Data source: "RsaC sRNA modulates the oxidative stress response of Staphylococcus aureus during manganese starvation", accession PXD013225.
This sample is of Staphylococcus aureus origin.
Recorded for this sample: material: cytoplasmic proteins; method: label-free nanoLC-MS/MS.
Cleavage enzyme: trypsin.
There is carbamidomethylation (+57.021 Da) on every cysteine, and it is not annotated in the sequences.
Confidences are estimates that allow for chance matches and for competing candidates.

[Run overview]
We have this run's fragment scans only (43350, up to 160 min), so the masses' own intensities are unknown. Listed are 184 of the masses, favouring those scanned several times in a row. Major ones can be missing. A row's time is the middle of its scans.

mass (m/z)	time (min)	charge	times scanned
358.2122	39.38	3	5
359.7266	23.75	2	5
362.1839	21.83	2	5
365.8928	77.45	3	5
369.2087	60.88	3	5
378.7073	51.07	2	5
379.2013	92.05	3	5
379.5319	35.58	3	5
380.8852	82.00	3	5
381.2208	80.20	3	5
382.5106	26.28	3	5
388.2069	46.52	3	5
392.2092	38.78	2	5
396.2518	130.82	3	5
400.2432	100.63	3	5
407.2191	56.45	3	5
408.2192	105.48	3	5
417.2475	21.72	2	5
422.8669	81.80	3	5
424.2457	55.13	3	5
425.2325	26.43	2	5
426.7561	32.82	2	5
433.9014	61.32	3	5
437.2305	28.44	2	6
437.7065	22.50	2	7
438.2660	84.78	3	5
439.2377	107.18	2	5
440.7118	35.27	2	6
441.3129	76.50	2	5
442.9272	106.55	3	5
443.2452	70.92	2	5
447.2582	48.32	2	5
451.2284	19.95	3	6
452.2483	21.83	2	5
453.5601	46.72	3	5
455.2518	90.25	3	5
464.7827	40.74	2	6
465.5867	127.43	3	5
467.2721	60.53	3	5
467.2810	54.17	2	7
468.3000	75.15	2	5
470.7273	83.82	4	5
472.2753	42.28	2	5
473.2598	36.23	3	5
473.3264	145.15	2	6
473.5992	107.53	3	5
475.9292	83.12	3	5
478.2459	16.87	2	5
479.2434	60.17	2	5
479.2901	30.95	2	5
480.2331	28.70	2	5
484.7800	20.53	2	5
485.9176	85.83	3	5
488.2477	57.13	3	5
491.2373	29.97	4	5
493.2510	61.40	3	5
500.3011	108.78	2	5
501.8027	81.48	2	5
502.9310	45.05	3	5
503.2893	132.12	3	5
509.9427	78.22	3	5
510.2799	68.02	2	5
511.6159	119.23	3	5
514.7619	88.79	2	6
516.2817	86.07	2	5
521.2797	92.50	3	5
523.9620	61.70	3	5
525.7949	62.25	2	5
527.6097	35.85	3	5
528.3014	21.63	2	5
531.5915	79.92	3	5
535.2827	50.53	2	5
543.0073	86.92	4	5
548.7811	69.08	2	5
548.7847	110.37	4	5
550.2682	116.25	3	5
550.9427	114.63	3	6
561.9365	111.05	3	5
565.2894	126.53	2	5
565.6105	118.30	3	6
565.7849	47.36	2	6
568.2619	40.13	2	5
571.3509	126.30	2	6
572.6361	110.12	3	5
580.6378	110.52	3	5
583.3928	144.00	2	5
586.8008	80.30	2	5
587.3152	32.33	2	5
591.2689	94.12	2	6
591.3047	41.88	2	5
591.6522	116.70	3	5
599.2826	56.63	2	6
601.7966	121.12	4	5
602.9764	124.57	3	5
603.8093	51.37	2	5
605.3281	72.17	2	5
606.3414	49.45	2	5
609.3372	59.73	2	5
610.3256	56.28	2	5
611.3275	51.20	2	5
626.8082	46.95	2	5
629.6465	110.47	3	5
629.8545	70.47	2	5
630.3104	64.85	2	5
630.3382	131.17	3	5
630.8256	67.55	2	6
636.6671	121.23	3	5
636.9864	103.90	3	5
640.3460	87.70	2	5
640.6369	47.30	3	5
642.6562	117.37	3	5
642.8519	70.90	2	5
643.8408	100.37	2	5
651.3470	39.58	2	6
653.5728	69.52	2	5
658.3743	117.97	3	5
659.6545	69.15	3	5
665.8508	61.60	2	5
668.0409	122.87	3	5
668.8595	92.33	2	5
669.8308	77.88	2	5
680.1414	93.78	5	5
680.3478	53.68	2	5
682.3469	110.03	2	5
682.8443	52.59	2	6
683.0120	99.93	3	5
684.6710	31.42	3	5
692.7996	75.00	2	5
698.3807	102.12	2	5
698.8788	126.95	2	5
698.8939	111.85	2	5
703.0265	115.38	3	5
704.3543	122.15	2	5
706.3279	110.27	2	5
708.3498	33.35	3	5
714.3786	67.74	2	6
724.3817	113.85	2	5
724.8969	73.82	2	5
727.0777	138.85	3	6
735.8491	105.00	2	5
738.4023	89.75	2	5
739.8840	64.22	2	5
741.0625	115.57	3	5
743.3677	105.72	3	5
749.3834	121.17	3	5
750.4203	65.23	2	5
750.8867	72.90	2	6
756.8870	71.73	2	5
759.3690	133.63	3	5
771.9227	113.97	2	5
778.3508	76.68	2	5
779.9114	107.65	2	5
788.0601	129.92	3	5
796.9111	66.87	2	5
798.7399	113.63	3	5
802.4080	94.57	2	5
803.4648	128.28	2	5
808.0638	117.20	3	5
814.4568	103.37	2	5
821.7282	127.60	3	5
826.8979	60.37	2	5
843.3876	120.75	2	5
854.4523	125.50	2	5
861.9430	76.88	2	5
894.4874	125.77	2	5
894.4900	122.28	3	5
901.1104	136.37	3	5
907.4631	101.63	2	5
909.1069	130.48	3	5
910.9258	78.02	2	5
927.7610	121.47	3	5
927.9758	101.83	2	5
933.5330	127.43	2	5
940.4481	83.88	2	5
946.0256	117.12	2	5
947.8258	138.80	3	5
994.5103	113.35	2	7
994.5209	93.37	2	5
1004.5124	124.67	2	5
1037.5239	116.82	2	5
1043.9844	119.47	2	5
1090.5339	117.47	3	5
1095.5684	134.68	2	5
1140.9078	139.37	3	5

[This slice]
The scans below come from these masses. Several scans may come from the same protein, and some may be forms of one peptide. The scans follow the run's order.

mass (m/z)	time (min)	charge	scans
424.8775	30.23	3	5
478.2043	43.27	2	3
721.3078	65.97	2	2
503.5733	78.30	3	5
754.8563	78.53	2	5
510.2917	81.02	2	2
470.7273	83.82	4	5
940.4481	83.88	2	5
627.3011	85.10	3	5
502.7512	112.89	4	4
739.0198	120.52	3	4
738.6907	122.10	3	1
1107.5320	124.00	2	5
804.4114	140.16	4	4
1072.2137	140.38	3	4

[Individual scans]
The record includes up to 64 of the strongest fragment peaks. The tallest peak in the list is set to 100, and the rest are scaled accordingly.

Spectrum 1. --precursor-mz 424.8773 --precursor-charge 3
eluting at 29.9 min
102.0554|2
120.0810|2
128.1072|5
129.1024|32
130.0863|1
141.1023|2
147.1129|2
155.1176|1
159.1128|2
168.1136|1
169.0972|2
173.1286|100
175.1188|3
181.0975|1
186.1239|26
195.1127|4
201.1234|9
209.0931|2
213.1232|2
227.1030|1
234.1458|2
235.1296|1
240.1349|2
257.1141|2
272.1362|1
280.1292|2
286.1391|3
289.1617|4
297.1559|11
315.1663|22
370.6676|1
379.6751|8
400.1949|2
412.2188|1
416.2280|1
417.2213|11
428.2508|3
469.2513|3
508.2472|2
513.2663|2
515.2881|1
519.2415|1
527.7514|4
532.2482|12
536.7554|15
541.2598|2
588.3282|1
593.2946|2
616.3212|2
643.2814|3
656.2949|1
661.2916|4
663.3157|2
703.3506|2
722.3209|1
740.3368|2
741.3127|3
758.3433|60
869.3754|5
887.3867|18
Matched peaks:
102.0554 → imm E
173.1286 → a2
175.1188 → y1
186.1239 → GK internal
201.1234 → b2
209.0931 → EP-18 internal
227.1030 → EP internal
240.1349 → b3-18
272.1362 → y2-17
289.1617 → y2
297.1559 → GKE-18 internal
315.1663 → GKE internal
370.6676 → y6-18^2
379.6751 → y6^2
400.1949 → y3-17
412.2188 → GKEP internal
417.2213 → y3
428.2508 → LGKE internal
508.2472 → y8^2
515.2881 → b5
527.7514 → y9-18^2
532.2482 → y4
536.7554 → y9^2
593.2946 → y10^2
643.2814 → y5-18
661.2916 → y5
740.3368 → y6-18
741.3127 → y6-17
758.3433 → y6
869.3754 → y7-18
887.3867 → y7
Peptide candidates: {"SLGKEPEDQNR": "99%"}

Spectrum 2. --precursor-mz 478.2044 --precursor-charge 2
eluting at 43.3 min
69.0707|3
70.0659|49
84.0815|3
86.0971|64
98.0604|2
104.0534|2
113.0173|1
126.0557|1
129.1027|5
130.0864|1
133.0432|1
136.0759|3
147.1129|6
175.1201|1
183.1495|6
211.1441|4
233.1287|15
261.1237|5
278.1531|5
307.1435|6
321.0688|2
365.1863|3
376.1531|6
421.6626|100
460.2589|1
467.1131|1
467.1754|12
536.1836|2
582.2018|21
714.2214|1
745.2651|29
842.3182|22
Matched peaks:
70.0659 → imm P
84.0815 → imm K-17
86.0971 → imm L/I
129.1027 → y1-18
130.0864 → y1-17
133.0432 → imm C(cam)
136.0759 → imm Y
147.1129 → y1
183.1495 → a2
211.1441 → b2
233.1287 → PY-28 internal
261.1237 → PY internal
307.1435 → y2
321.0688 → CC internal
376.1531 → PYD internal
421.6626 → y6^2
467.1754 → y3
536.1836 → PYDC internal
582.2018 → y4
745.2651 → y5
842.3182 → y6
Peptide candidates: {"IPYDCCK": "99%"}

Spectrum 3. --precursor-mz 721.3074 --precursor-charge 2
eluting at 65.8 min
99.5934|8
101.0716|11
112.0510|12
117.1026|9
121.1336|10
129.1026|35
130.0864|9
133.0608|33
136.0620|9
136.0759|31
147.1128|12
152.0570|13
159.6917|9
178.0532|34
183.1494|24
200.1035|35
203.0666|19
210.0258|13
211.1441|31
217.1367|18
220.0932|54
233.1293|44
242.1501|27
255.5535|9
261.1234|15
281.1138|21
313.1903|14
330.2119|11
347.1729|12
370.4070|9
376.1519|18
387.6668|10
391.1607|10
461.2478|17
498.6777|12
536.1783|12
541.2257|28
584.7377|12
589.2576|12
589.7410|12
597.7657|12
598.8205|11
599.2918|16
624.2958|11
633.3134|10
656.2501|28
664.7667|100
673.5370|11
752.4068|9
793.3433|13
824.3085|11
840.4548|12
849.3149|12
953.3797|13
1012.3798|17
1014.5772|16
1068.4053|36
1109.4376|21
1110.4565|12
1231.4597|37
Relative to scan 2, the neutral mass is about 486.21 Da heavier. Recurring here: that scan's b2. Moved by the same mass: that scan's y1 to 633.3134 (y6 here), y2 to 793.3433 (y7 here), y3 to 953.3797 (y8 here), y4 to 1068.4053 (y9 here), y5 to 1231.4597 (y10 here).
Matched peaks:
133.0608 → y1
136.0759 → imm Y
183.1494 → a2
203.0666 → y2-17
211.1441 → b2
220.0932 → y2
376.1519 → PYD internal
536.1783 → PYDC internal
633.3134 → y6
656.2501 → y11-17^2
664.7667 → y11^2
793.3433 → y7
824.3085 → PYDCCK internal
953.3797 → y8
1068.4053 → y9
1109.4376 → b9
1231.4597 → y10
Peptide candidates: {"IPYDCCKDGISN": "99%"}

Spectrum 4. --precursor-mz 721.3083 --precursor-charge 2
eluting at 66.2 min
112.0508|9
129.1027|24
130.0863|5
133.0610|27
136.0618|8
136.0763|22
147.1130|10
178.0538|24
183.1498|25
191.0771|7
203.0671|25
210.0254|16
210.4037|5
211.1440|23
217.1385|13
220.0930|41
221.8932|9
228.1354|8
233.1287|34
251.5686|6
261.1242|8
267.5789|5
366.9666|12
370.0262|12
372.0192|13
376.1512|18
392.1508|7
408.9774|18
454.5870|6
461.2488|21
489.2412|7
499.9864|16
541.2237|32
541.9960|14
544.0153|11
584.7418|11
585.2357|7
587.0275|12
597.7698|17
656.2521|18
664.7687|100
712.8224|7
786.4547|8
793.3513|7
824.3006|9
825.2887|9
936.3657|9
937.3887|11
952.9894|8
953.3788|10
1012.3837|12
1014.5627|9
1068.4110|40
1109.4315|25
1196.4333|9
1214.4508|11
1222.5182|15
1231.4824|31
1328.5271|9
The same precursor as scan 3 and at about the same time. Shared peaks include that scan's b9, y1, y2, y7, y8, y9, y10 and y11^2.
Matched peaks:
133.0610 → y1
136.0763 → imm Y
183.1498 → a2
203.0671 → y2-17
211.1440 → b2
220.0930 → y2
233.1287 → PY-28 internal
261.1242 → PY internal
376.1512 → PYD internal
489.2412 → b4
656.2521 → y11-17^2
664.7687 → y11^2
793.3513 → y7
936.3657 → y8-17
937.3887 → b7
953.3788 → y8
1068.4110 → y9
1109.4315 → b9
1214.4508 → y10-17
1222.5182 → b10
1231.4824 → y10
1328.5271 → y11
Peptide candidates: {"IPYDCCKDGISN": "99%"}

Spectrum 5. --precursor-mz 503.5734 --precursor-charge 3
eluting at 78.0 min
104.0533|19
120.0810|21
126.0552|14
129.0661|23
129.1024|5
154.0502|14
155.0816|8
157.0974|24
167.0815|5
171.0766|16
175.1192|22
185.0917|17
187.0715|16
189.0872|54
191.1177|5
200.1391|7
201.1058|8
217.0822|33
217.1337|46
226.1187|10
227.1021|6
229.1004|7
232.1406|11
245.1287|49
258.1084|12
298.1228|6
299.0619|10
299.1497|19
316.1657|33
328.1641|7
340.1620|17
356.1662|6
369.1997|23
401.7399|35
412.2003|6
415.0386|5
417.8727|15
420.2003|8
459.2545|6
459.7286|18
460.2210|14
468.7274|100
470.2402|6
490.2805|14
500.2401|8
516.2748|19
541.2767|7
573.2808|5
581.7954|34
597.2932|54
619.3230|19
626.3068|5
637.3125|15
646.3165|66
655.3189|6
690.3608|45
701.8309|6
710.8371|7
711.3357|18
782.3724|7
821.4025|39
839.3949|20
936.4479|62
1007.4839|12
Matched peaks:
104.0533 → imm M
120.0810 → imm F
129.0661 → b2
175.1192 → y1
226.1187 → APG internal
232.1406 → y2
258.1084 → b3
299.1497 → y5^2
316.1657 → PFA internal
340.1620 → PGAN internal
369.1997 → y3
417.8727 → y12^3
420.2003 → y8^2
468.7274 → y9^2
470.2402 → PFAPG internal
500.2401 → y4
541.2767 → PFAPGA internal
597.2932 → y5
626.3068 → y12^2
711.3357 → y6
782.3724 → y7
839.3949 → y8
936.4479 → y9
1007.4839 → y10
Peptide candidates: {"AGEPFAPGANPMHGR": "99%"}

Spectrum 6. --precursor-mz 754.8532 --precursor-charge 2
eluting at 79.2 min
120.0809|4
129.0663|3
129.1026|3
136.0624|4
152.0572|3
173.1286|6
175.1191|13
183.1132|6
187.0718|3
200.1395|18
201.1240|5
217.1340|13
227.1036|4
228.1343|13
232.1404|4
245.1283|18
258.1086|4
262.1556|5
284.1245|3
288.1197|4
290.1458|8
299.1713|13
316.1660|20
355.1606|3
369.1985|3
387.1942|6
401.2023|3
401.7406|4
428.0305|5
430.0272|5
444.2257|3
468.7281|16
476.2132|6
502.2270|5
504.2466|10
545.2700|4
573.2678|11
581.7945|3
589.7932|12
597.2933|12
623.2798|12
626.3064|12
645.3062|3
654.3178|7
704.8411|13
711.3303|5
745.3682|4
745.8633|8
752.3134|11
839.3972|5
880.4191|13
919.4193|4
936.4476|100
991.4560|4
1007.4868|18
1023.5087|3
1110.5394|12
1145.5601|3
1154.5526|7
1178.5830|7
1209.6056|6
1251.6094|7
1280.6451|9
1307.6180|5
The same neutral mass as scan 5, in a different charge state. Recurring here: that scan's y3, y5, y6, y8, y9, y9^2, y10 and y12^2.
Matched peaks:
120.0809 → imm F
129.0663 → b2
175.1191 → y1
187.0718 → GE internal
217.1340 → PF-28 internal
227.1036 → EP internal
232.1404 → y2
245.1283 → PF internal
258.1086 → b3
284.1245 → GEP internal
316.1660 → PFA internal
355.1606 → b4
369.1985 → y3
468.7281 → y9^2
502.2270 → b5
504.2466 → y10^2
545.2700 → a6
573.2678 → b6
597.2933 → y5
626.3064 → y12^2
711.3303 → y6
839.3972 → y8
919.4193 → y9-17
936.4476 → y9
991.4560 → b11-18
1007.4868 → y10
1154.5526 → y11
1251.6094 → y12
Peptide candidates: {"AGEPFAPGANPMHGR": "90%"}
Another precursor seems to contribute: VTEGLQKEFGEDR (2+, m/z 754.37): b2 201.1240, y2 290.1458, y4 476.2132, y5 623.2798, y7 880.4191, y10 1178.5830, y11 1307.6180

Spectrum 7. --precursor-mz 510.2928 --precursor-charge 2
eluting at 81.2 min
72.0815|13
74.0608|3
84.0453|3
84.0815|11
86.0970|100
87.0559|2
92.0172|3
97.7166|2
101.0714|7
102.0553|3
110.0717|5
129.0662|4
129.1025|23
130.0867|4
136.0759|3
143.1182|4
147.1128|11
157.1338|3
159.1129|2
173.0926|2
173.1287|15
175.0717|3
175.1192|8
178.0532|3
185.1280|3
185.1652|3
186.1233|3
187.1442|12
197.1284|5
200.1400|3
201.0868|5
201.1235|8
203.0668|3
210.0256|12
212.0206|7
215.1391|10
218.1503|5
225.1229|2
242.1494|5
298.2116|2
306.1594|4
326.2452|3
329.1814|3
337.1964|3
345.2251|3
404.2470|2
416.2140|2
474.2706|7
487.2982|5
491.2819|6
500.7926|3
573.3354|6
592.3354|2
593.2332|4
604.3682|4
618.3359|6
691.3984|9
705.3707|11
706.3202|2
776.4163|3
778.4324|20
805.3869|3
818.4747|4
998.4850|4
Matched peaks:
72.0815 → imm V
84.0815 → imm K-17
86.0970 → imm L/I
101.0714 → a2
129.0662 → b2
129.1025 → y1-18
130.0867 → y1-17
147.1128 → y1
157.1338 → AL-28 internal
175.0717 → SS internal
185.1280 → AL internal
200.1400 → y2-18
201.1235 → y2-17
218.1503 → y2
242.1494 → b3
329.1814 → b4
337.1964 → y7-18^2
404.2470 → y4
416.2140 → b5
491.2819 → y5
604.3682 → y6
691.3984 → y7
778.4324 → y8
Peptide candidates: {"GALSSLSSVAK": "99%"}

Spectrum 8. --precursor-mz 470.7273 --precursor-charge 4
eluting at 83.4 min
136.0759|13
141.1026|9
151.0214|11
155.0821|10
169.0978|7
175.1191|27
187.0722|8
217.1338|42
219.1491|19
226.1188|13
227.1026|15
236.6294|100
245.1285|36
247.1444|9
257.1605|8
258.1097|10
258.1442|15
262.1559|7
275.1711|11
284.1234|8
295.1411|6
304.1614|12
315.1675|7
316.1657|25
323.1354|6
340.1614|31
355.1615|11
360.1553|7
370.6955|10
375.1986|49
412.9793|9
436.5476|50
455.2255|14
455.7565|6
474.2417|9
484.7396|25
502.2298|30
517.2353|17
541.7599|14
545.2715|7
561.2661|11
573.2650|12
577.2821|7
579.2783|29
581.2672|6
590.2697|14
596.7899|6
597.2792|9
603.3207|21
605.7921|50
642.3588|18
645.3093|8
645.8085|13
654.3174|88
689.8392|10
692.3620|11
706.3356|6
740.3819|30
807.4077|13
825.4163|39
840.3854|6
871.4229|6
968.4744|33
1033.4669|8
Relative to scan 5, this peptide measures about 371.18 Da heavier. The peaks in common include that scan's b3. Moved by the same mass, divided by the ion's charge: that scan's y2 to 603.3207 (y5 here), y3 to 740.3819 (y6 here), y4 to 871.4229 (y7 here), y5 to 968.4744 (y8 here), y5^2 to 484.7396 (y8^2 here).
Matched peaks:
226.1188 → APG internal
257.1605 → y2-18
258.1097 → b3
258.1442 → y2-17
275.1711 → y2
284.1234 → GEP internal
316.1657 → PFA internal
340.1614 → PGAN internal
355.1615 → b4
370.6955 → y6^2
436.5476 → y12^3
484.7396 → y8^2
502.2298 → b5
541.7599 → y9^2
545.2715 → a6
573.2650 → b6
577.2821 → y10^2
579.2783 → PMHGR internal
596.7899 → y11-18^2
597.2792 → y11-17^2
603.3207 → y5
605.7921 → y11^2
645.3093 → y12-18^2
645.8085 → y12-17^2
654.3174 → y12^2
689.8392 → y13^2
740.3819 → y6
871.4229 → y7
968.4744 → y8
Peptide candidates: {"AGEPFAPGANPMHGRDQK": "99%"}

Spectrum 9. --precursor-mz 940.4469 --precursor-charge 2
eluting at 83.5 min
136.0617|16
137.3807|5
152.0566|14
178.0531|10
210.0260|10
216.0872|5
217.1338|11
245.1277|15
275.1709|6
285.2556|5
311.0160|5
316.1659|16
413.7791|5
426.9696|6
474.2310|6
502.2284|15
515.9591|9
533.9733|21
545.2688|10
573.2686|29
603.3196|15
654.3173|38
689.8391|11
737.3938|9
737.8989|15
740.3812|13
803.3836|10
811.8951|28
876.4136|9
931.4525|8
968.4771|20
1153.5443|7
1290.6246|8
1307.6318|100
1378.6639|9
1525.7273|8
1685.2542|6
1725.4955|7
The same neutral mass as scan 8, at another charge and at about the same time. The peaks in common include that scan's b5, b6, y2, y5, y6, y8, y12^2 and y13^2.
Matched peaks:
217.1338 → PF-28 internal
245.1277 → PF internal
275.1709 → y2
316.1659 → PFA internal
474.2310 → a5
502.2284 → b5
545.2688 → a6
573.2686 → b6
603.3196 → y5
654.3173 → y12^2
689.8391 → y13^2
740.3812 → y6
803.3836 → y15-17^2
811.8951 → y15^2
876.4136 → y16^2
931.4525 → prec-18^2
968.4771 → y8
1153.5443 → y10
1307.6318 → y12
1378.6639 → y13
1525.7273 → y14
Peptide candidates: {"AGEPFAPGANPMHGRDQK": "99%"}

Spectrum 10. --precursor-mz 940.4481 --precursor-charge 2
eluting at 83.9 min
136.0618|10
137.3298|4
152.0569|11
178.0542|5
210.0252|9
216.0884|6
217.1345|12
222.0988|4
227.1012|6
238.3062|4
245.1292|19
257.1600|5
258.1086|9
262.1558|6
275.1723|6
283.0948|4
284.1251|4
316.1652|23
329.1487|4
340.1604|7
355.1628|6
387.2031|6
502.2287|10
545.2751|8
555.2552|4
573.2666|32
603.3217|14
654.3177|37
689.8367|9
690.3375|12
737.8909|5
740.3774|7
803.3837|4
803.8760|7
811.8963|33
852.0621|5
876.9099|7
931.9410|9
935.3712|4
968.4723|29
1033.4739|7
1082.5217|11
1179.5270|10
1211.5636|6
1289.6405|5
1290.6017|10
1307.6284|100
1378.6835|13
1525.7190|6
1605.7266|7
The same neutral mass as scan 8, at another charge and at about the same time. The peaks in common include that scan's b5, b6, y2, y5, y6, y8, y12^2 and y13^2.
Matched peaks:
217.1345 → PF-28 internal
227.1012 → EP internal
245.1292 → PF internal
257.1600 → y2-18
258.1086 → b3
275.1723 → y2
284.1251 → GEP internal
316.1652 → PFA internal
340.1604 → PGAN internal
355.1628 → b4
502.2287 → b5
545.2751 → a6
555.2552 → b6-18
573.2666 → b6
603.3217 → y5
654.3177 → y12^2
689.8367 → y13^2
690.3375 → y13^2 isotope
740.3774 → y6
803.3837 → y15-17^2
811.8963 → y15^2
931.9410 → prec-17^2
968.4723 → y8
1082.5217 → y9
1290.6017 → y12-17
1307.6284 → y12
1525.7190 → y14
1605.7266 → b16
Peptide candidates: {"AGEPFAPGANPMHGRDQK": "99%"}

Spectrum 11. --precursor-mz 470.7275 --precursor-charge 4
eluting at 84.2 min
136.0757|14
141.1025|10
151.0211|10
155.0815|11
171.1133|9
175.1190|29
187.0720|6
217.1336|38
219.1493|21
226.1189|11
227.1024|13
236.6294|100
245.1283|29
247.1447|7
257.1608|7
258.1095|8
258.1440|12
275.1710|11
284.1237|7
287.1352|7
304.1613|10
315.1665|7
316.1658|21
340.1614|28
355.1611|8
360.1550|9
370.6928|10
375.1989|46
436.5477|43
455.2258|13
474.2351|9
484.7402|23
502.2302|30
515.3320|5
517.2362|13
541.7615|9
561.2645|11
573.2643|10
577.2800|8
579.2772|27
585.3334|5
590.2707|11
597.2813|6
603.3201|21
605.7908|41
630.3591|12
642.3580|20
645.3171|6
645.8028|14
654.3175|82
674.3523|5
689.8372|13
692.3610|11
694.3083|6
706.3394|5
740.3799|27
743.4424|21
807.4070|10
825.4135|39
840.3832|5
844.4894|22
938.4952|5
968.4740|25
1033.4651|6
The same neutral mass as scan 10, at another charge and at about the same time. Shared peaks include that scan's b5, b6, y2, y5, y6, y8, y12^2 and y13^2.
Matched peaks:
226.1189 → APG internal
257.1608 → y2-18
258.1095 → b3
258.1440 → y2-17
275.1710 → y2
284.1237 → GEP internal
316.1658 → PFA internal
340.1614 → PGAN internal
355.1611 → b4
370.6928 → y6^2
436.5477 → y12^3
474.2351 → a5
484.7402 → y8^2
502.2302 → b5
541.7615 → y9^2
573.2643 → b6
577.2800 → y10^2
597.2813 → y11-17^2
603.3201 → y5
605.7908 → y11^2
645.3171 → y12-18^2
645.8028 → y12-17^2
654.3175 → y12^2
689.8372 → y13^2
694.3083 → PMHGRD internal
740.3799 → y6
968.4740 → y8
Peptide candidates: {"AGEPFAPGANPMHGRDQK": "99%"}

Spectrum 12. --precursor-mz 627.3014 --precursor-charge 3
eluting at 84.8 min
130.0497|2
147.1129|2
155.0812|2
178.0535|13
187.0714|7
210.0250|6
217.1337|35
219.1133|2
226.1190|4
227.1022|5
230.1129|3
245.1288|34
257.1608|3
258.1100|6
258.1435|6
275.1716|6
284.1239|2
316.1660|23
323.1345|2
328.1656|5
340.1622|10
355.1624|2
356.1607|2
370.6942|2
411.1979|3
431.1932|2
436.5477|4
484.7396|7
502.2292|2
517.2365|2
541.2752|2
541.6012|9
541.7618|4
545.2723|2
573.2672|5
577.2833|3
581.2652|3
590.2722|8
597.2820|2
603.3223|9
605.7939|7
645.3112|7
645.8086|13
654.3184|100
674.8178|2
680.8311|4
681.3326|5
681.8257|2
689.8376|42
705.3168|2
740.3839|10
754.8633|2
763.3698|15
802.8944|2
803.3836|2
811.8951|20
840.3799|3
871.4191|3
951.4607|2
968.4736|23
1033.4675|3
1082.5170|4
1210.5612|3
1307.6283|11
The same neutral mass as scan 10, at another charge. Shared peaks include scan 10's y5, y6, y8, y9, y12, y12^2, y13^2 and y15^2.
Matched peaks:
147.1129 → y1
155.0812 → PG internal
187.0714 → GE internal
217.1337 → PF-28 internal
219.1133 → FA internal
226.1190 → APG internal
227.1022 → EP internal
230.1129 → a3
245.1288 → PF internal
257.1608 → y2-18
258.1100 → b3
258.1435 → y2-17
275.1716 → y2
284.1239 → GEP internal
316.1660 → PFA internal
340.1622 → PGAN internal
355.1624 → b4
370.6942 → y6^2
431.1932 → GEPF internal
484.7396 → y8^2
502.2292 → b5
541.2752 → PFAPGA internal
541.6012 → y15^3
541.7618 → y9^2
545.2723 → a6
573.2672 → b6
577.2833 → y10^2
597.2820 → y11-17^2
603.3223 → y5
605.7939 → y11^2
645.3112 → y12-18^2
645.8086 → y12-17^2
654.3184 → y12^2
680.8311 → y13-18^2
681.3326 → y13-18^2 isotope
689.8376 → y13^2
740.3839 → y6
754.8633 → y14-17^2
763.3698 → y14^2
802.8944 → y15-18^2
803.3836 → y15-17^2
811.8951 → y15^2
871.4191 → y7
968.4736 → y8
1082.5170 → y9
1307.6283 → y12
Peptide candidates: {"AGEPFAPGANPMHGRDQK": "99%"}

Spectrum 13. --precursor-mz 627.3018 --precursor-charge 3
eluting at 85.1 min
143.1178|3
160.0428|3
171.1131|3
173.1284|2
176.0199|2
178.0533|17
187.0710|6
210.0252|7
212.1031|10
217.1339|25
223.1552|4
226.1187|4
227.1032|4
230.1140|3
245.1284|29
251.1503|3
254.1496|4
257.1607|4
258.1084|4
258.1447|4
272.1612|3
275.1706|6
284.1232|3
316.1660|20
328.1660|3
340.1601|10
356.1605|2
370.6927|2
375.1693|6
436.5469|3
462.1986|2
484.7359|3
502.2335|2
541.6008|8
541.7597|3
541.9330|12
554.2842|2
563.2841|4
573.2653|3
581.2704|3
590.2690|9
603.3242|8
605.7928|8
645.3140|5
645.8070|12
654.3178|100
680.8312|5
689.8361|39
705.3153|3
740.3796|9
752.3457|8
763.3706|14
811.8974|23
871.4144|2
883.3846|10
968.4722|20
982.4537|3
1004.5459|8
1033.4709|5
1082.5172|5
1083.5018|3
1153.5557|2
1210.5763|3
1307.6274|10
Same precursor as scan 12 and at about the same time. Shared peaks include scan 12's y9^2, y11^2, y12, y12^2, y13^2, y14^2, y15^2 and y15^3.
Matched peaks:
187.0710 → GE internal
212.1031 → NP internal
217.1339 → PF-28 internal
226.1187 → APG internal
227.1032 → EP internal
230.1140 → a3
245.1284 → PF internal
257.1607 → y2-18
258.1084 → b3
258.1447 → y2-17
275.1706 → y2
284.1232 → GEP internal
316.1660 → PFA internal
340.1601 → PGAN internal
370.6927 → y6^2
484.7359 → y8^2
502.2335 → b5
541.6008 → y15^3
541.7597 → y9^2
541.9330 → y15^3 isotope
573.2653 → b6
603.3242 → y5
605.7928 → y11^2
645.3140 → y12-18^2
645.8070 → y12-17^2
654.3178 → y12^2
680.8312 → y13-18^2
689.8361 → y13^2
740.3796 → y6
763.3706 → y14^2
811.8974 → y15^2
871.4144 → y7
968.4722 → y8
1082.5172 → y9
1153.5557 → y10
1210.5763 → y11
1307.6274 → y12
Peptide candidates: {"AGEPFAPGANPMHGRDQK": "99%"}

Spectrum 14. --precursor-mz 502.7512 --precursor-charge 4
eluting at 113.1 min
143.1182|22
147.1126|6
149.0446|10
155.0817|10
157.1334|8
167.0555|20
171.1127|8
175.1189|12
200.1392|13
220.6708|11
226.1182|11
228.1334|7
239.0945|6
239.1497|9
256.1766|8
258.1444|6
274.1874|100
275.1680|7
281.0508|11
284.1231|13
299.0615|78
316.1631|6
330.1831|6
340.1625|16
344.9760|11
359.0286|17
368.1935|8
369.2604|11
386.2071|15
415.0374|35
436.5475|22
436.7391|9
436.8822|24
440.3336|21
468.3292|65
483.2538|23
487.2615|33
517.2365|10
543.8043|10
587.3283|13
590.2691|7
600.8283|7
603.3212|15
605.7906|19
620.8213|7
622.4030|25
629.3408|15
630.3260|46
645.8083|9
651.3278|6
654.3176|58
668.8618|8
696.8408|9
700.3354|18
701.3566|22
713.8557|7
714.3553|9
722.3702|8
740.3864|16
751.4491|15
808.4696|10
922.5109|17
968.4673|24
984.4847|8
Relative to scan 13, the neutral mass is about 128.09 Da heavier. The peaks in common include scan 13's y2, y5, y6, y8, y11^2 and y12^2. Moved by the same mass: that scan's b3 to 386.2071 (b4 here), b5 to 630.3260 (b6 here), b6 to 701.3566 (b7 here).
Matched peaks:
147.1126 → y1
200.1392 → b2
226.1182 → APG internal
239.1497 → b3-18
258.1444 → y2-17
275.1680 → y2
284.1231 → GEP internal
316.1631 → PFA internal
340.1625 → PGAN internal
368.1935 → b4-18
386.2071 → b4
436.5475 → y12^3
436.8822 → y12^3 isotope
483.2538 → b5
603.3212 → y5
605.7906 → y11^2
630.3260 → b6
645.8083 → y12-17^2
654.3176 → y12^2
701.3566 → b7
722.3702 → y6-18
740.3864 → y6
968.4673 → y8
Peptide candidates: {"KAGEPFAPGANPMHGRDQK": "99%"}
Another precursor seems to contribute: VRLVPGEGNITVNNRDVR (4+, m/z 502.78): y1 175.1189, b2 256.1766, y2 274.1874, b3 369.2604, b4 468.3292, b6 622.4030, b7 751.4491, b8 808.4696, b9 922.5109

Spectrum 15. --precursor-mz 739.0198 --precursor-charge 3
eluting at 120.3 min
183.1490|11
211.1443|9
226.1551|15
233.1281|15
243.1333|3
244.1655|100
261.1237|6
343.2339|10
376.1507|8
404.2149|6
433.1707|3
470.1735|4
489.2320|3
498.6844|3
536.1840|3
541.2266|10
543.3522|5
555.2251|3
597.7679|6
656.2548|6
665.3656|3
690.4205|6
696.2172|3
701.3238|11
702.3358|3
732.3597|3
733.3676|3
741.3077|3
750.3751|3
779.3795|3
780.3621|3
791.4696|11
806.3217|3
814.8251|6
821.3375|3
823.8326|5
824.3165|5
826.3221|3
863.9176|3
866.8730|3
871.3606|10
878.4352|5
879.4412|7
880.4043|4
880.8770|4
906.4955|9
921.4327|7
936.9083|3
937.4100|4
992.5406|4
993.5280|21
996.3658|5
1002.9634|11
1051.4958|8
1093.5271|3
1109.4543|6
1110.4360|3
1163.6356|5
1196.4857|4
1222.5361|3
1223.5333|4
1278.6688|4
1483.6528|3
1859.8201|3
Relative to scan 4, this peptide measures about 773.44 Da heavier. Recurring here: scan 4's b2, b4, b9 and b10. Shifted by that mass, divided by the ion's charge: scan 4's y1 to 906.4955 (y8 here), y2 to 993.5280 (y9 here), y11^2 to 1051.4958 (y18^2 here).
Matched peaks:
183.1490 → a2
211.1443 → b2
226.1551 → y2-18
233.1281 → PY-28 internal
244.1655 → y2
261.1237 → PY internal
343.2339 → y3
376.1507 → PYD internal
489.2320 → b4
536.1840 → PYDC internal
543.3522 → y5
555.2251 → b9^2
690.4205 → y6
696.2172 → PYDCC internal
701.3238 → y18^3
791.4696 → y7
863.9176 → y15^2
871.3606 → b15-18^2
906.4955 → y8
921.4327 → y16^2
936.9083 → b16^2
937.4100 → b16^2 isotope
993.5280 → y9
1002.9634 → y17^2
1051.4958 → y18^2
1109.4543 → b9
1163.6356 → y11
1222.5361 → b10
1223.5333 → b10 isotope
1278.6688 → y12
Peptide candidates: {"IPYDCCKDGISN(deam)TFSIVPK": "99%"}

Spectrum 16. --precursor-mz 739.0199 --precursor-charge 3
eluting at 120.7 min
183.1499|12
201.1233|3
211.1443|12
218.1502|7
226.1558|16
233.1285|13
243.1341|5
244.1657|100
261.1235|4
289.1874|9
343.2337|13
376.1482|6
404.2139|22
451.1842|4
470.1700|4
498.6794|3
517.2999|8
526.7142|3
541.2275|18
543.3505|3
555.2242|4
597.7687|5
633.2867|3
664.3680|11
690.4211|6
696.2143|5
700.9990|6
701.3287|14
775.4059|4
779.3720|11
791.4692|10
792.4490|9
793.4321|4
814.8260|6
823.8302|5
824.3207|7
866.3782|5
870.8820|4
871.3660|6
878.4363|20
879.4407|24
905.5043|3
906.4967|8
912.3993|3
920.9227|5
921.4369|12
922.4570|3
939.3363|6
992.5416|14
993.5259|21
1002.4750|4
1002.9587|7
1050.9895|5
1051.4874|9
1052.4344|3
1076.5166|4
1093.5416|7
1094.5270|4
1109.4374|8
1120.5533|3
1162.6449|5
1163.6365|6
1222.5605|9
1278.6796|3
The same precursor as scan 15 and at about the same time. The peaks in common include that scan's y8, y9, y11, y12, y16^2, y17^2, y18^2 and y18^3.
Matched peaks:
183.1499 → a2
201.1233 → IS internal
211.1443 → b2
226.1558 → y2-18
233.1285 → PY-28 internal
244.1657 → y2
261.1235 → PY internal
343.2337 → y3
451.1842 → SN(deam)TF internal
526.7142 → b8^2
543.3505 → y5
555.2242 → b9^2
690.4211 → y6
696.2143 → PYDCC internal
701.3287 → y18^3
791.4692 → y7
871.3660 → b15-18^2
906.4967 → y8
921.4369 → y16^2
993.5259 → y9
1002.9587 → y17^2
1051.4874 → y18^2
1052.4344 → b8
1109.4374 → b9
1163.6365 → y11
1278.6796 → y12
Peptide candidates: {"IPYDCCKDGISN(deam)TFSIVPK": "98%"}

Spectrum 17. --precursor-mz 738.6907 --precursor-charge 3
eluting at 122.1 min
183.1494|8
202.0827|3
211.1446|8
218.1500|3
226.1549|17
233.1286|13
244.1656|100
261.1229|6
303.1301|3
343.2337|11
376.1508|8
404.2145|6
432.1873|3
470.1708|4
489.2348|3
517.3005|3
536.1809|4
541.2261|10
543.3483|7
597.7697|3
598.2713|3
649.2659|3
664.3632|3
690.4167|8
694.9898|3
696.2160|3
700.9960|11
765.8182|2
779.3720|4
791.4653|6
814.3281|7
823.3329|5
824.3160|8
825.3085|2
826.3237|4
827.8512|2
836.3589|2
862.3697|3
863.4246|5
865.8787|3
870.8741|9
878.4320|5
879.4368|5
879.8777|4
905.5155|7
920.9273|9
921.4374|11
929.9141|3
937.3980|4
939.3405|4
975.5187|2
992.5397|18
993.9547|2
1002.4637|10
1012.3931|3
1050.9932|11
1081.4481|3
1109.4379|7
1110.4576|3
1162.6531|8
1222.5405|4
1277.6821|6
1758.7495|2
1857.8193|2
Against scan 15, this peptide measures about 0.99 Da lighter. Recurring here: scan 15's b4, b9, b10, y2, y3, y5, y6 and y7. Moved by the same mass, divided by the ion's charge: that scan's y8 to 905.5155, y9 to 992.5397, y11 to 1162.6531, y12 to 1277.6821, y15^2 to 863.4246.
Matched peaks:
183.1494 → a2
202.0827 → SN internal
211.1446 → b2
226.1549 → y2-18
233.1286 → PY-28 internal
244.1656 → y2
261.1229 → PY internal
303.1301 → SNT internal
343.2337 → y3
376.1508 → PYD internal
489.2348 → b4
536.1809 → PYDC internal
543.3483 → y5
649.2659 → b5
690.4167 → y6
696.2160 → PYDCC internal
700.9960 → y18^3
791.4653 → y7
827.8512 → b14-17^2
836.3589 → b14^2
863.4246 → y15^2
870.8741 → b15-18^2
879.8777 → b15^2
905.5155 → y8
920.9273 → y16^2
937.3980 → b7
975.5187 → y9-17
992.5397 → y9
993.9547 → y17-17^2
1002.4637 → y17^2
1050.9932 → y18^2
1081.4481 → a9
1109.4379 → b9
1162.6531 → y11
1222.5405 → b10
1277.6821 → y12
1758.7495 → b15
Peptide candidates: {"IPYDCCKDGISNTFSIVPK": "99%"}

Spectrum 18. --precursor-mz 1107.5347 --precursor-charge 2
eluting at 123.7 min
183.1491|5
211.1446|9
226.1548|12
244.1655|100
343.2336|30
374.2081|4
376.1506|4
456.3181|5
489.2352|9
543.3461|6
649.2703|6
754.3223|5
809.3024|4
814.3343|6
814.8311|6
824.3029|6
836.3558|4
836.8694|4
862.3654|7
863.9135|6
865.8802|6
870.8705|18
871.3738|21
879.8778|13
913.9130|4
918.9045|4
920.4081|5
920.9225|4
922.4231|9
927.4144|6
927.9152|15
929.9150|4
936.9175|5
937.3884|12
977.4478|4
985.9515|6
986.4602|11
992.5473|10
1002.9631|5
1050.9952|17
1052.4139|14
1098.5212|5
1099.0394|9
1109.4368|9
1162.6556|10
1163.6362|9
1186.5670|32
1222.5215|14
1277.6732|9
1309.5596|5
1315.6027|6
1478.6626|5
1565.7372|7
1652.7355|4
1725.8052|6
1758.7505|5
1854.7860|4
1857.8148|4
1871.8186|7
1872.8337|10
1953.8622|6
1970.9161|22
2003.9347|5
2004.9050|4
The same neutral mass as scan 17, at another charge, but 2 min later. The peaks in common include that scan's y2, y3, y5, y9, y11, y12, y16^2 and y18^2.
Matched peaks:
183.1491 → a2
211.1446 → b2
226.1548 → y2-18
244.1655 → y2
343.2336 → y3
374.2081 → b3
376.1506 → PYD internal
456.3181 → y4
489.2352 → b4
543.3461 → y5
649.2703 → b5
754.3223 → b13-17^2
809.3024 → b6
824.3029 → PYDCCK internal
836.3558 → b14^2
870.8705 → b15-18^2
871.3738 → b15-17^2
879.8778 → b15^2
920.9225 → y16^2
927.4144 → b16-18^2
927.9152 → b16-17^2
937.3884 → b7
977.4478 → b17-17^2
985.9515 → b17^2
986.4602 → b17^2 isotope
992.5473 → y9
1050.9952 → y18^2
1052.4139 → b8
1098.5212 → prec-18^2
1099.0394 → prec-17^2
1109.4368 → b9
1162.6556 → y11
1222.5215 → b10
1277.6732 → y12
1309.5596 → b11
1725.8052 → y15
1758.7505 → b15
1854.7860 → b16-17
1871.8186 → b16
1872.8337 → b16 isotope
1953.8622 → b17-17
1970.9161 → b17
2003.9347 → y17
Peptide candidates: {"IPYDCCKDGISNTFSIVPK": "99%"}

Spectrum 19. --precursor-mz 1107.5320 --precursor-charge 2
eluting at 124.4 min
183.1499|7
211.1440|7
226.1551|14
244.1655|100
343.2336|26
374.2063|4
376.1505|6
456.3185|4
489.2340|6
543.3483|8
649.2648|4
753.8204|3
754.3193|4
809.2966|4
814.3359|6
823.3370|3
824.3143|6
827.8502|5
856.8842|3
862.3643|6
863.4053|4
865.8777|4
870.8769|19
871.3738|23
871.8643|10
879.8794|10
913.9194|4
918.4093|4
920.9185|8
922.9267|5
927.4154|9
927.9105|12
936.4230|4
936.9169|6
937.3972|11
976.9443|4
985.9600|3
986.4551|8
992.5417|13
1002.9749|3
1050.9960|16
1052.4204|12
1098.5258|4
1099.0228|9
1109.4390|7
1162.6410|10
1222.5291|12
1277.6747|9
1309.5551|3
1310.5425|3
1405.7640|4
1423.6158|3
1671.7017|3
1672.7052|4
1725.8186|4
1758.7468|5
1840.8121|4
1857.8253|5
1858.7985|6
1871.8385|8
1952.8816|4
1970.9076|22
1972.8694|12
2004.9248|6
Same neutral mass as scan 17, in a different charge state, but 2 min later. Recurring here: scan 17's y3, y5, y9, y11, y12, y15^2, y16^2 and y18^2.
Matched peaks:
183.1499 → a2
211.1440 → b2
226.1551 → y2-18
244.1655 → y2
343.2336 → y3
374.2063 → b3
376.1505 → PYD internal
456.3185 → y4
489.2340 → b4
543.3483 → y5
649.2648 → b5
753.8204 → b13-18^2
754.3193 → b13-17^2
809.2966 → b6
827.8502 → b14-17^2
863.4053 → y15^2
870.8769 → b15-18^2
871.3738 → b15-17^2
879.8794 → b15^2
920.9185 → y16^2
927.4154 → b16-18^2
927.9105 → b16-17^2
936.4230 → b16^2
936.9169 → b16^2 isotope
937.3972 → b7
976.9443 → b17-18^2
985.9600 → b17^2
986.4551 → b17^2 isotope
992.5417 → y9
1050.9960 → y18^2
1052.4204 → b8
1098.5258 → prec-18^2
1099.0228 → prec-17^2
1109.4390 → b9
1162.6410 → y11
1222.5291 → b10
1277.6747 → y12
1309.5551 → b11
1405.7640 → y13
1423.6158 → b12
1671.7017 → b14
1672.7052 → b14 isotope
1725.8186 → y15
1758.7468 → b15
1871.8385 → b16
1952.8816 → b17-18
1970.9076 → b17
Peptide candidates: {"IPYDCCKDGISNTFSIVPK": "99%"}

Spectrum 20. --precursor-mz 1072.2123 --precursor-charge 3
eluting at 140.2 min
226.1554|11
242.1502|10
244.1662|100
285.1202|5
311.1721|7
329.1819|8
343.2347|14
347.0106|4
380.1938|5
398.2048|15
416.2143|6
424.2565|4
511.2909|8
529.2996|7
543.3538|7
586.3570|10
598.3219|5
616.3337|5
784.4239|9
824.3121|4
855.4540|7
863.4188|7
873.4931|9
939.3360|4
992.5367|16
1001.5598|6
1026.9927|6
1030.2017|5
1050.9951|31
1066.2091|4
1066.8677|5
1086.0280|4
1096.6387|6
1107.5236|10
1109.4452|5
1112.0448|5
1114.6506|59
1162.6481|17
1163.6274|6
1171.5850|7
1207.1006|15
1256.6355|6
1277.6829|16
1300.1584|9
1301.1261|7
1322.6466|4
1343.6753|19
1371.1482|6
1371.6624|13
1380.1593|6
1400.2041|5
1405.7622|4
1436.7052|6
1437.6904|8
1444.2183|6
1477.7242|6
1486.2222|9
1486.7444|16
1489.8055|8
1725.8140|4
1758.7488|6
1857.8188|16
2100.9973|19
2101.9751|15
Compared with scan 18, this peptide measures about 1000.56 Da heavier. Recurring here: that scan's y2, y3, y5, y9, y11, y12, y15 and y18^2. Moved by the same mass, divided by the ion's charge: scan 18's b4 to 1489.8055 (b15 here), b15^2 to 1380.1593 (b26^2 here), b17^2 to 1486.2222 (b28^2 here).
Matched peaks:
226.1554 → y2-18
242.1502 → b3
244.1662 → y2
311.1721 → b4-18
329.1819 → b4
343.2347 → y3
398.2048 → b5-18
416.2143 → b5
511.2909 → b6-18
529.2996 → b6
543.3538 → y5
598.3219 → b7-18
616.3337 → b7
784.4239 → b9-18
824.3121 → PYDCCK internal
855.4540 → b10-18
863.4188 → y15^2
992.5367 → y9
1001.5598 → b11
1026.9927 → b19^2
1050.9951 → y18^2
1066.2091 → prec-18^3
1096.6387 → b12-18
1107.5236 → y19^2
1112.0448 → b21^2
1114.6506 → b12
1162.6481 → y11
1171.5850 → y20^2
1207.1006 → y21^2
1256.6355 → y22^2
1277.6829 → y12
1300.1584 → y23^2
1343.6753 → y24^2
1371.1482 → b26-18^2
1371.6624 → b26-17^2
1380.1593 → b26^2
1400.2041 → y25^2
1405.7622 → y13
1436.7052 → b27^2
1477.7242 → b28-17^2
1486.2222 → b28^2
1489.8055 → b15
1725.8140 → y15
2100.9973 → y18
Peptide candidates: {"GALSSLSSVAKIPYDCCKDGISNTFSIVPK": "99%"}

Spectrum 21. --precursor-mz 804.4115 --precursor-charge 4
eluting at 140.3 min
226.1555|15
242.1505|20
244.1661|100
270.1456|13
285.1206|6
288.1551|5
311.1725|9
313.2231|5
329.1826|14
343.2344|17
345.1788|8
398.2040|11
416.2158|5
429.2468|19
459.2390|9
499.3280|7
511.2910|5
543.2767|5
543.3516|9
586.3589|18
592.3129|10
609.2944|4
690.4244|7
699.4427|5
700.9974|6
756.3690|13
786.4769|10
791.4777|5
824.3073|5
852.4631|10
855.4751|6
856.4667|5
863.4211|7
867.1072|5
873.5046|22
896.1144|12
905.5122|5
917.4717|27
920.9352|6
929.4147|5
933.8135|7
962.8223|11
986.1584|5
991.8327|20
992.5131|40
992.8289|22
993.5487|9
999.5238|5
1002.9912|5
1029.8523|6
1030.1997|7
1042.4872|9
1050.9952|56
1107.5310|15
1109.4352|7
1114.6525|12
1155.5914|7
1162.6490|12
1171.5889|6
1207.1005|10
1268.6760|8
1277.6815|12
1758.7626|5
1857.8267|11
Same neutral mass as scan 20, at another charge and at about the same time. Shared peaks include that scan's y5, y11, y12, y15^2, y18^2, y19^2, y20^2 and y21^2.
Matched peaks:
226.1555 → y2-18
242.1505 → b3
244.1661 → y2
270.1456 → LSS-18 internal
288.1551 → LSS internal
311.1725 → b4-18
313.2231 → AKI internal
329.1826 → b4
343.2344 → y3
345.1788 → SSVA internal
398.2040 → b5-18
416.2158 → b5
511.2910 → b6-18
543.3516 → y5
690.4244 → y6
700.9974 → y18^3
824.3073 → PYDCCK internal
863.4211 → y15^2
867.1072 → y23^3
896.1144 → y24^3
905.5122 → y8
920.9352 → y16^2
933.8135 → y25^3
962.8223 → y26^3
991.8327 → y27^3
1042.4872 → y18-17^2
1050.9952 → y18^2
1107.5310 → y19^2
1114.6525 → b12
1162.6490 → y11
1171.5889 → y20^2
1207.1005 → y21^2
1277.6815 → y12
Peptide candidates: {"GALSSLSSVAKIPYDCCKDGISNTFSIVPK": "99%"}

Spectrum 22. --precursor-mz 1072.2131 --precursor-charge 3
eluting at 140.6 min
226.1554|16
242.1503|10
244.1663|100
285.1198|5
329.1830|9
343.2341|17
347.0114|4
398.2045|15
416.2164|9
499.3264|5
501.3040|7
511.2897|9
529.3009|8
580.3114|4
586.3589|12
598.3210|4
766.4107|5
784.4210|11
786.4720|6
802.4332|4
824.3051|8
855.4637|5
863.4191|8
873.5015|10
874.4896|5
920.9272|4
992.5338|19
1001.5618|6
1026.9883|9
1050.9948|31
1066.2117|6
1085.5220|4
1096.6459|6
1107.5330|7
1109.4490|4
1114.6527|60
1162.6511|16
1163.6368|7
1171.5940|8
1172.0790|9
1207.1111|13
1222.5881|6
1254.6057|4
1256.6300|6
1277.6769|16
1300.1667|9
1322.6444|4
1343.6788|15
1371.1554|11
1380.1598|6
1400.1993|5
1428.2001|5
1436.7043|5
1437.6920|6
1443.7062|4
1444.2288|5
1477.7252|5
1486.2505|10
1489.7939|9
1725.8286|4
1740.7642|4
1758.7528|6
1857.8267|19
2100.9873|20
Same neutral mass as scan 21, in a different charge state and at about the same time. The peaks in common include scan 21's y11, y12, y15^2, y16^2, y18^2, y19^2, y20^2 and y21^2.
Matched peaks:
226.1554 → y2-18
242.1503 → b3
244.1663 → y2
329.1830 → b4
343.2341 → y3
398.2045 → b5-18
416.2164 → b5
501.3040 → a6
511.2897 → b6-18
529.3009 → b6
598.3210 → b7-18
784.4210 → b9-18
802.4332 → b9
824.3051 → PYDCCK internal
855.4637 → b10-18
863.4191 → y15^2
920.9272 → y16^2
992.5338 → y9
1001.5618 → b11
1026.9883 → b19^2
1050.9948 → y18^2
1066.2117 → prec-18^3
1096.6459 → b12-18
1107.5330 → y19^2
1114.6527 → b12
1162.6511 → y11
1171.5940 → y20^2
1207.1111 → y21^2
1254.6057 → b24-17^2
1256.6300 → y22^2
1277.6769 → y12
1300.1667 → y23^2
1343.6788 → y24^2
1371.1554 → b26-18^2
1380.1598 → b26^2
1400.1993 → y25^2
1428.2001 → b27-17^2
1436.7043 → b27^2
1443.7062 → y26^2
1477.7252 → b28-17^2
1486.2505 → b28^2
1489.7939 → b15
1725.8286 → y15
2100.9873 → y18
Peptide candidates: {"GALSSLSSVAKIPYDCCKDGISNTFSIVPK": "99%"}

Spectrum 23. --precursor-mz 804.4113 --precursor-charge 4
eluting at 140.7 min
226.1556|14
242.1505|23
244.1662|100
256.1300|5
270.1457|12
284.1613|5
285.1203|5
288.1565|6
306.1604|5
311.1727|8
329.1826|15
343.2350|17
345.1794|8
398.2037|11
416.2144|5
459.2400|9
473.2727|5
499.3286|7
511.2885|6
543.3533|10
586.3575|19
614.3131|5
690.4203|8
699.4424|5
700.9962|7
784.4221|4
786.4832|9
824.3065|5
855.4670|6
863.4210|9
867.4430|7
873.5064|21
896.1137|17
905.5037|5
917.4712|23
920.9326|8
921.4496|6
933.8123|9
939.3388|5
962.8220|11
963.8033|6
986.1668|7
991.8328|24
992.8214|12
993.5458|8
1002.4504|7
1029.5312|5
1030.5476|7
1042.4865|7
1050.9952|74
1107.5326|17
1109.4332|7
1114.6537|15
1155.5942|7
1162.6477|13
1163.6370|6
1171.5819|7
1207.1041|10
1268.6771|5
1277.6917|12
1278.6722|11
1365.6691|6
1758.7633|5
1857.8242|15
Same precursor as scan 21 and at about the same time. Shared peaks include scan 21's y18^3, y19^2, y20^2, y21^2, y24^3, y25^3, y26^3 and y27^3.
Matched peaks:
226.1556 → y2-18
242.1505 → b3
244.1662 → y2
270.1457 → LSS-18 internal
288.1565 → LSS internal
311.1727 → b4-18
329.1826 → b4
343.2350 → y3
345.1794 → SSVA internal
398.2037 → b5-18
416.2144 → b5
511.2885 → b6-18
543.3533 → y5
690.4203 → y6
700.9962 → y18^3
784.4221 → b9-18
824.3065 → PYDCCK internal
855.4670 → b10-18
863.4210 → y15^2
896.1137 → y24^3
905.5037 → y8
920.9326 → y16^2
933.8123 → y25^3
962.8220 → y26^3
991.8328 → y27^3
1029.5312 → y28^3
1042.4865 → y18-17^2
1050.9952 → y18^2
1107.5326 → y19^2
1114.6537 → b12
1162.6477 → y11
1171.5819 → y20^2
1207.1041 → y21^2
1277.6917 → y12
Peptide candidates: {"GALSSLSSVAKIPYDCCKDGISNTFSIVPK": "99%"}

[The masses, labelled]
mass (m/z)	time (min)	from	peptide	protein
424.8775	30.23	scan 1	SLGKEPEDQNR	pflB
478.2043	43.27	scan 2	IPYDCCK	pflB
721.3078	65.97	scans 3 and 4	IPYDCCKDGISN	pflB
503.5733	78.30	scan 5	AGEPFAPGANPMHGR	pflB
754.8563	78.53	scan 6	AGEPFAPGANPMHGR	pflB
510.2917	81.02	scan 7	GALSSLSSVAK	pflB
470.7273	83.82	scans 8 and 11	AGEPFAPGANPMHGRDQK	pflB
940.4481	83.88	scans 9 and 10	AGEPFAPGANPMHGRDQK	pflB
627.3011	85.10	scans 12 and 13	AGEPFAPGANPMHGRDQK	pflB
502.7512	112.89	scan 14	KAGEPFAPGANPMHGRDQK	pflB
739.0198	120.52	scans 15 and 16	IPYDCCKDGISN(deam)TFSIVPK	pflB
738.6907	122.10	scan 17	IPYDCCKDGISNTFSIVPK	pflB
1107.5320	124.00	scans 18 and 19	IPYDCCKDGISNTFSIVPK	pflB
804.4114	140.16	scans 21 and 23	GALSSLSSVAKIPYDCCKDGISNTFSIVPK	pflB
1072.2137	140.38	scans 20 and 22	GALSSLSSVAKIPYDCCKDGISNTFSIVPK	pflB

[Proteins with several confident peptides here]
- Scans 1, 2, 3, 4, 5, 6, 7, 8, 9, 10, 11, 12, 13, 14, 15, 16, 17, 18, 19, 20, 21, 22 and 23: 9 peptides of Formate acetyltransferase (pflB, Q99WZ7). These scans cover residues 619-678 of its 749 residues.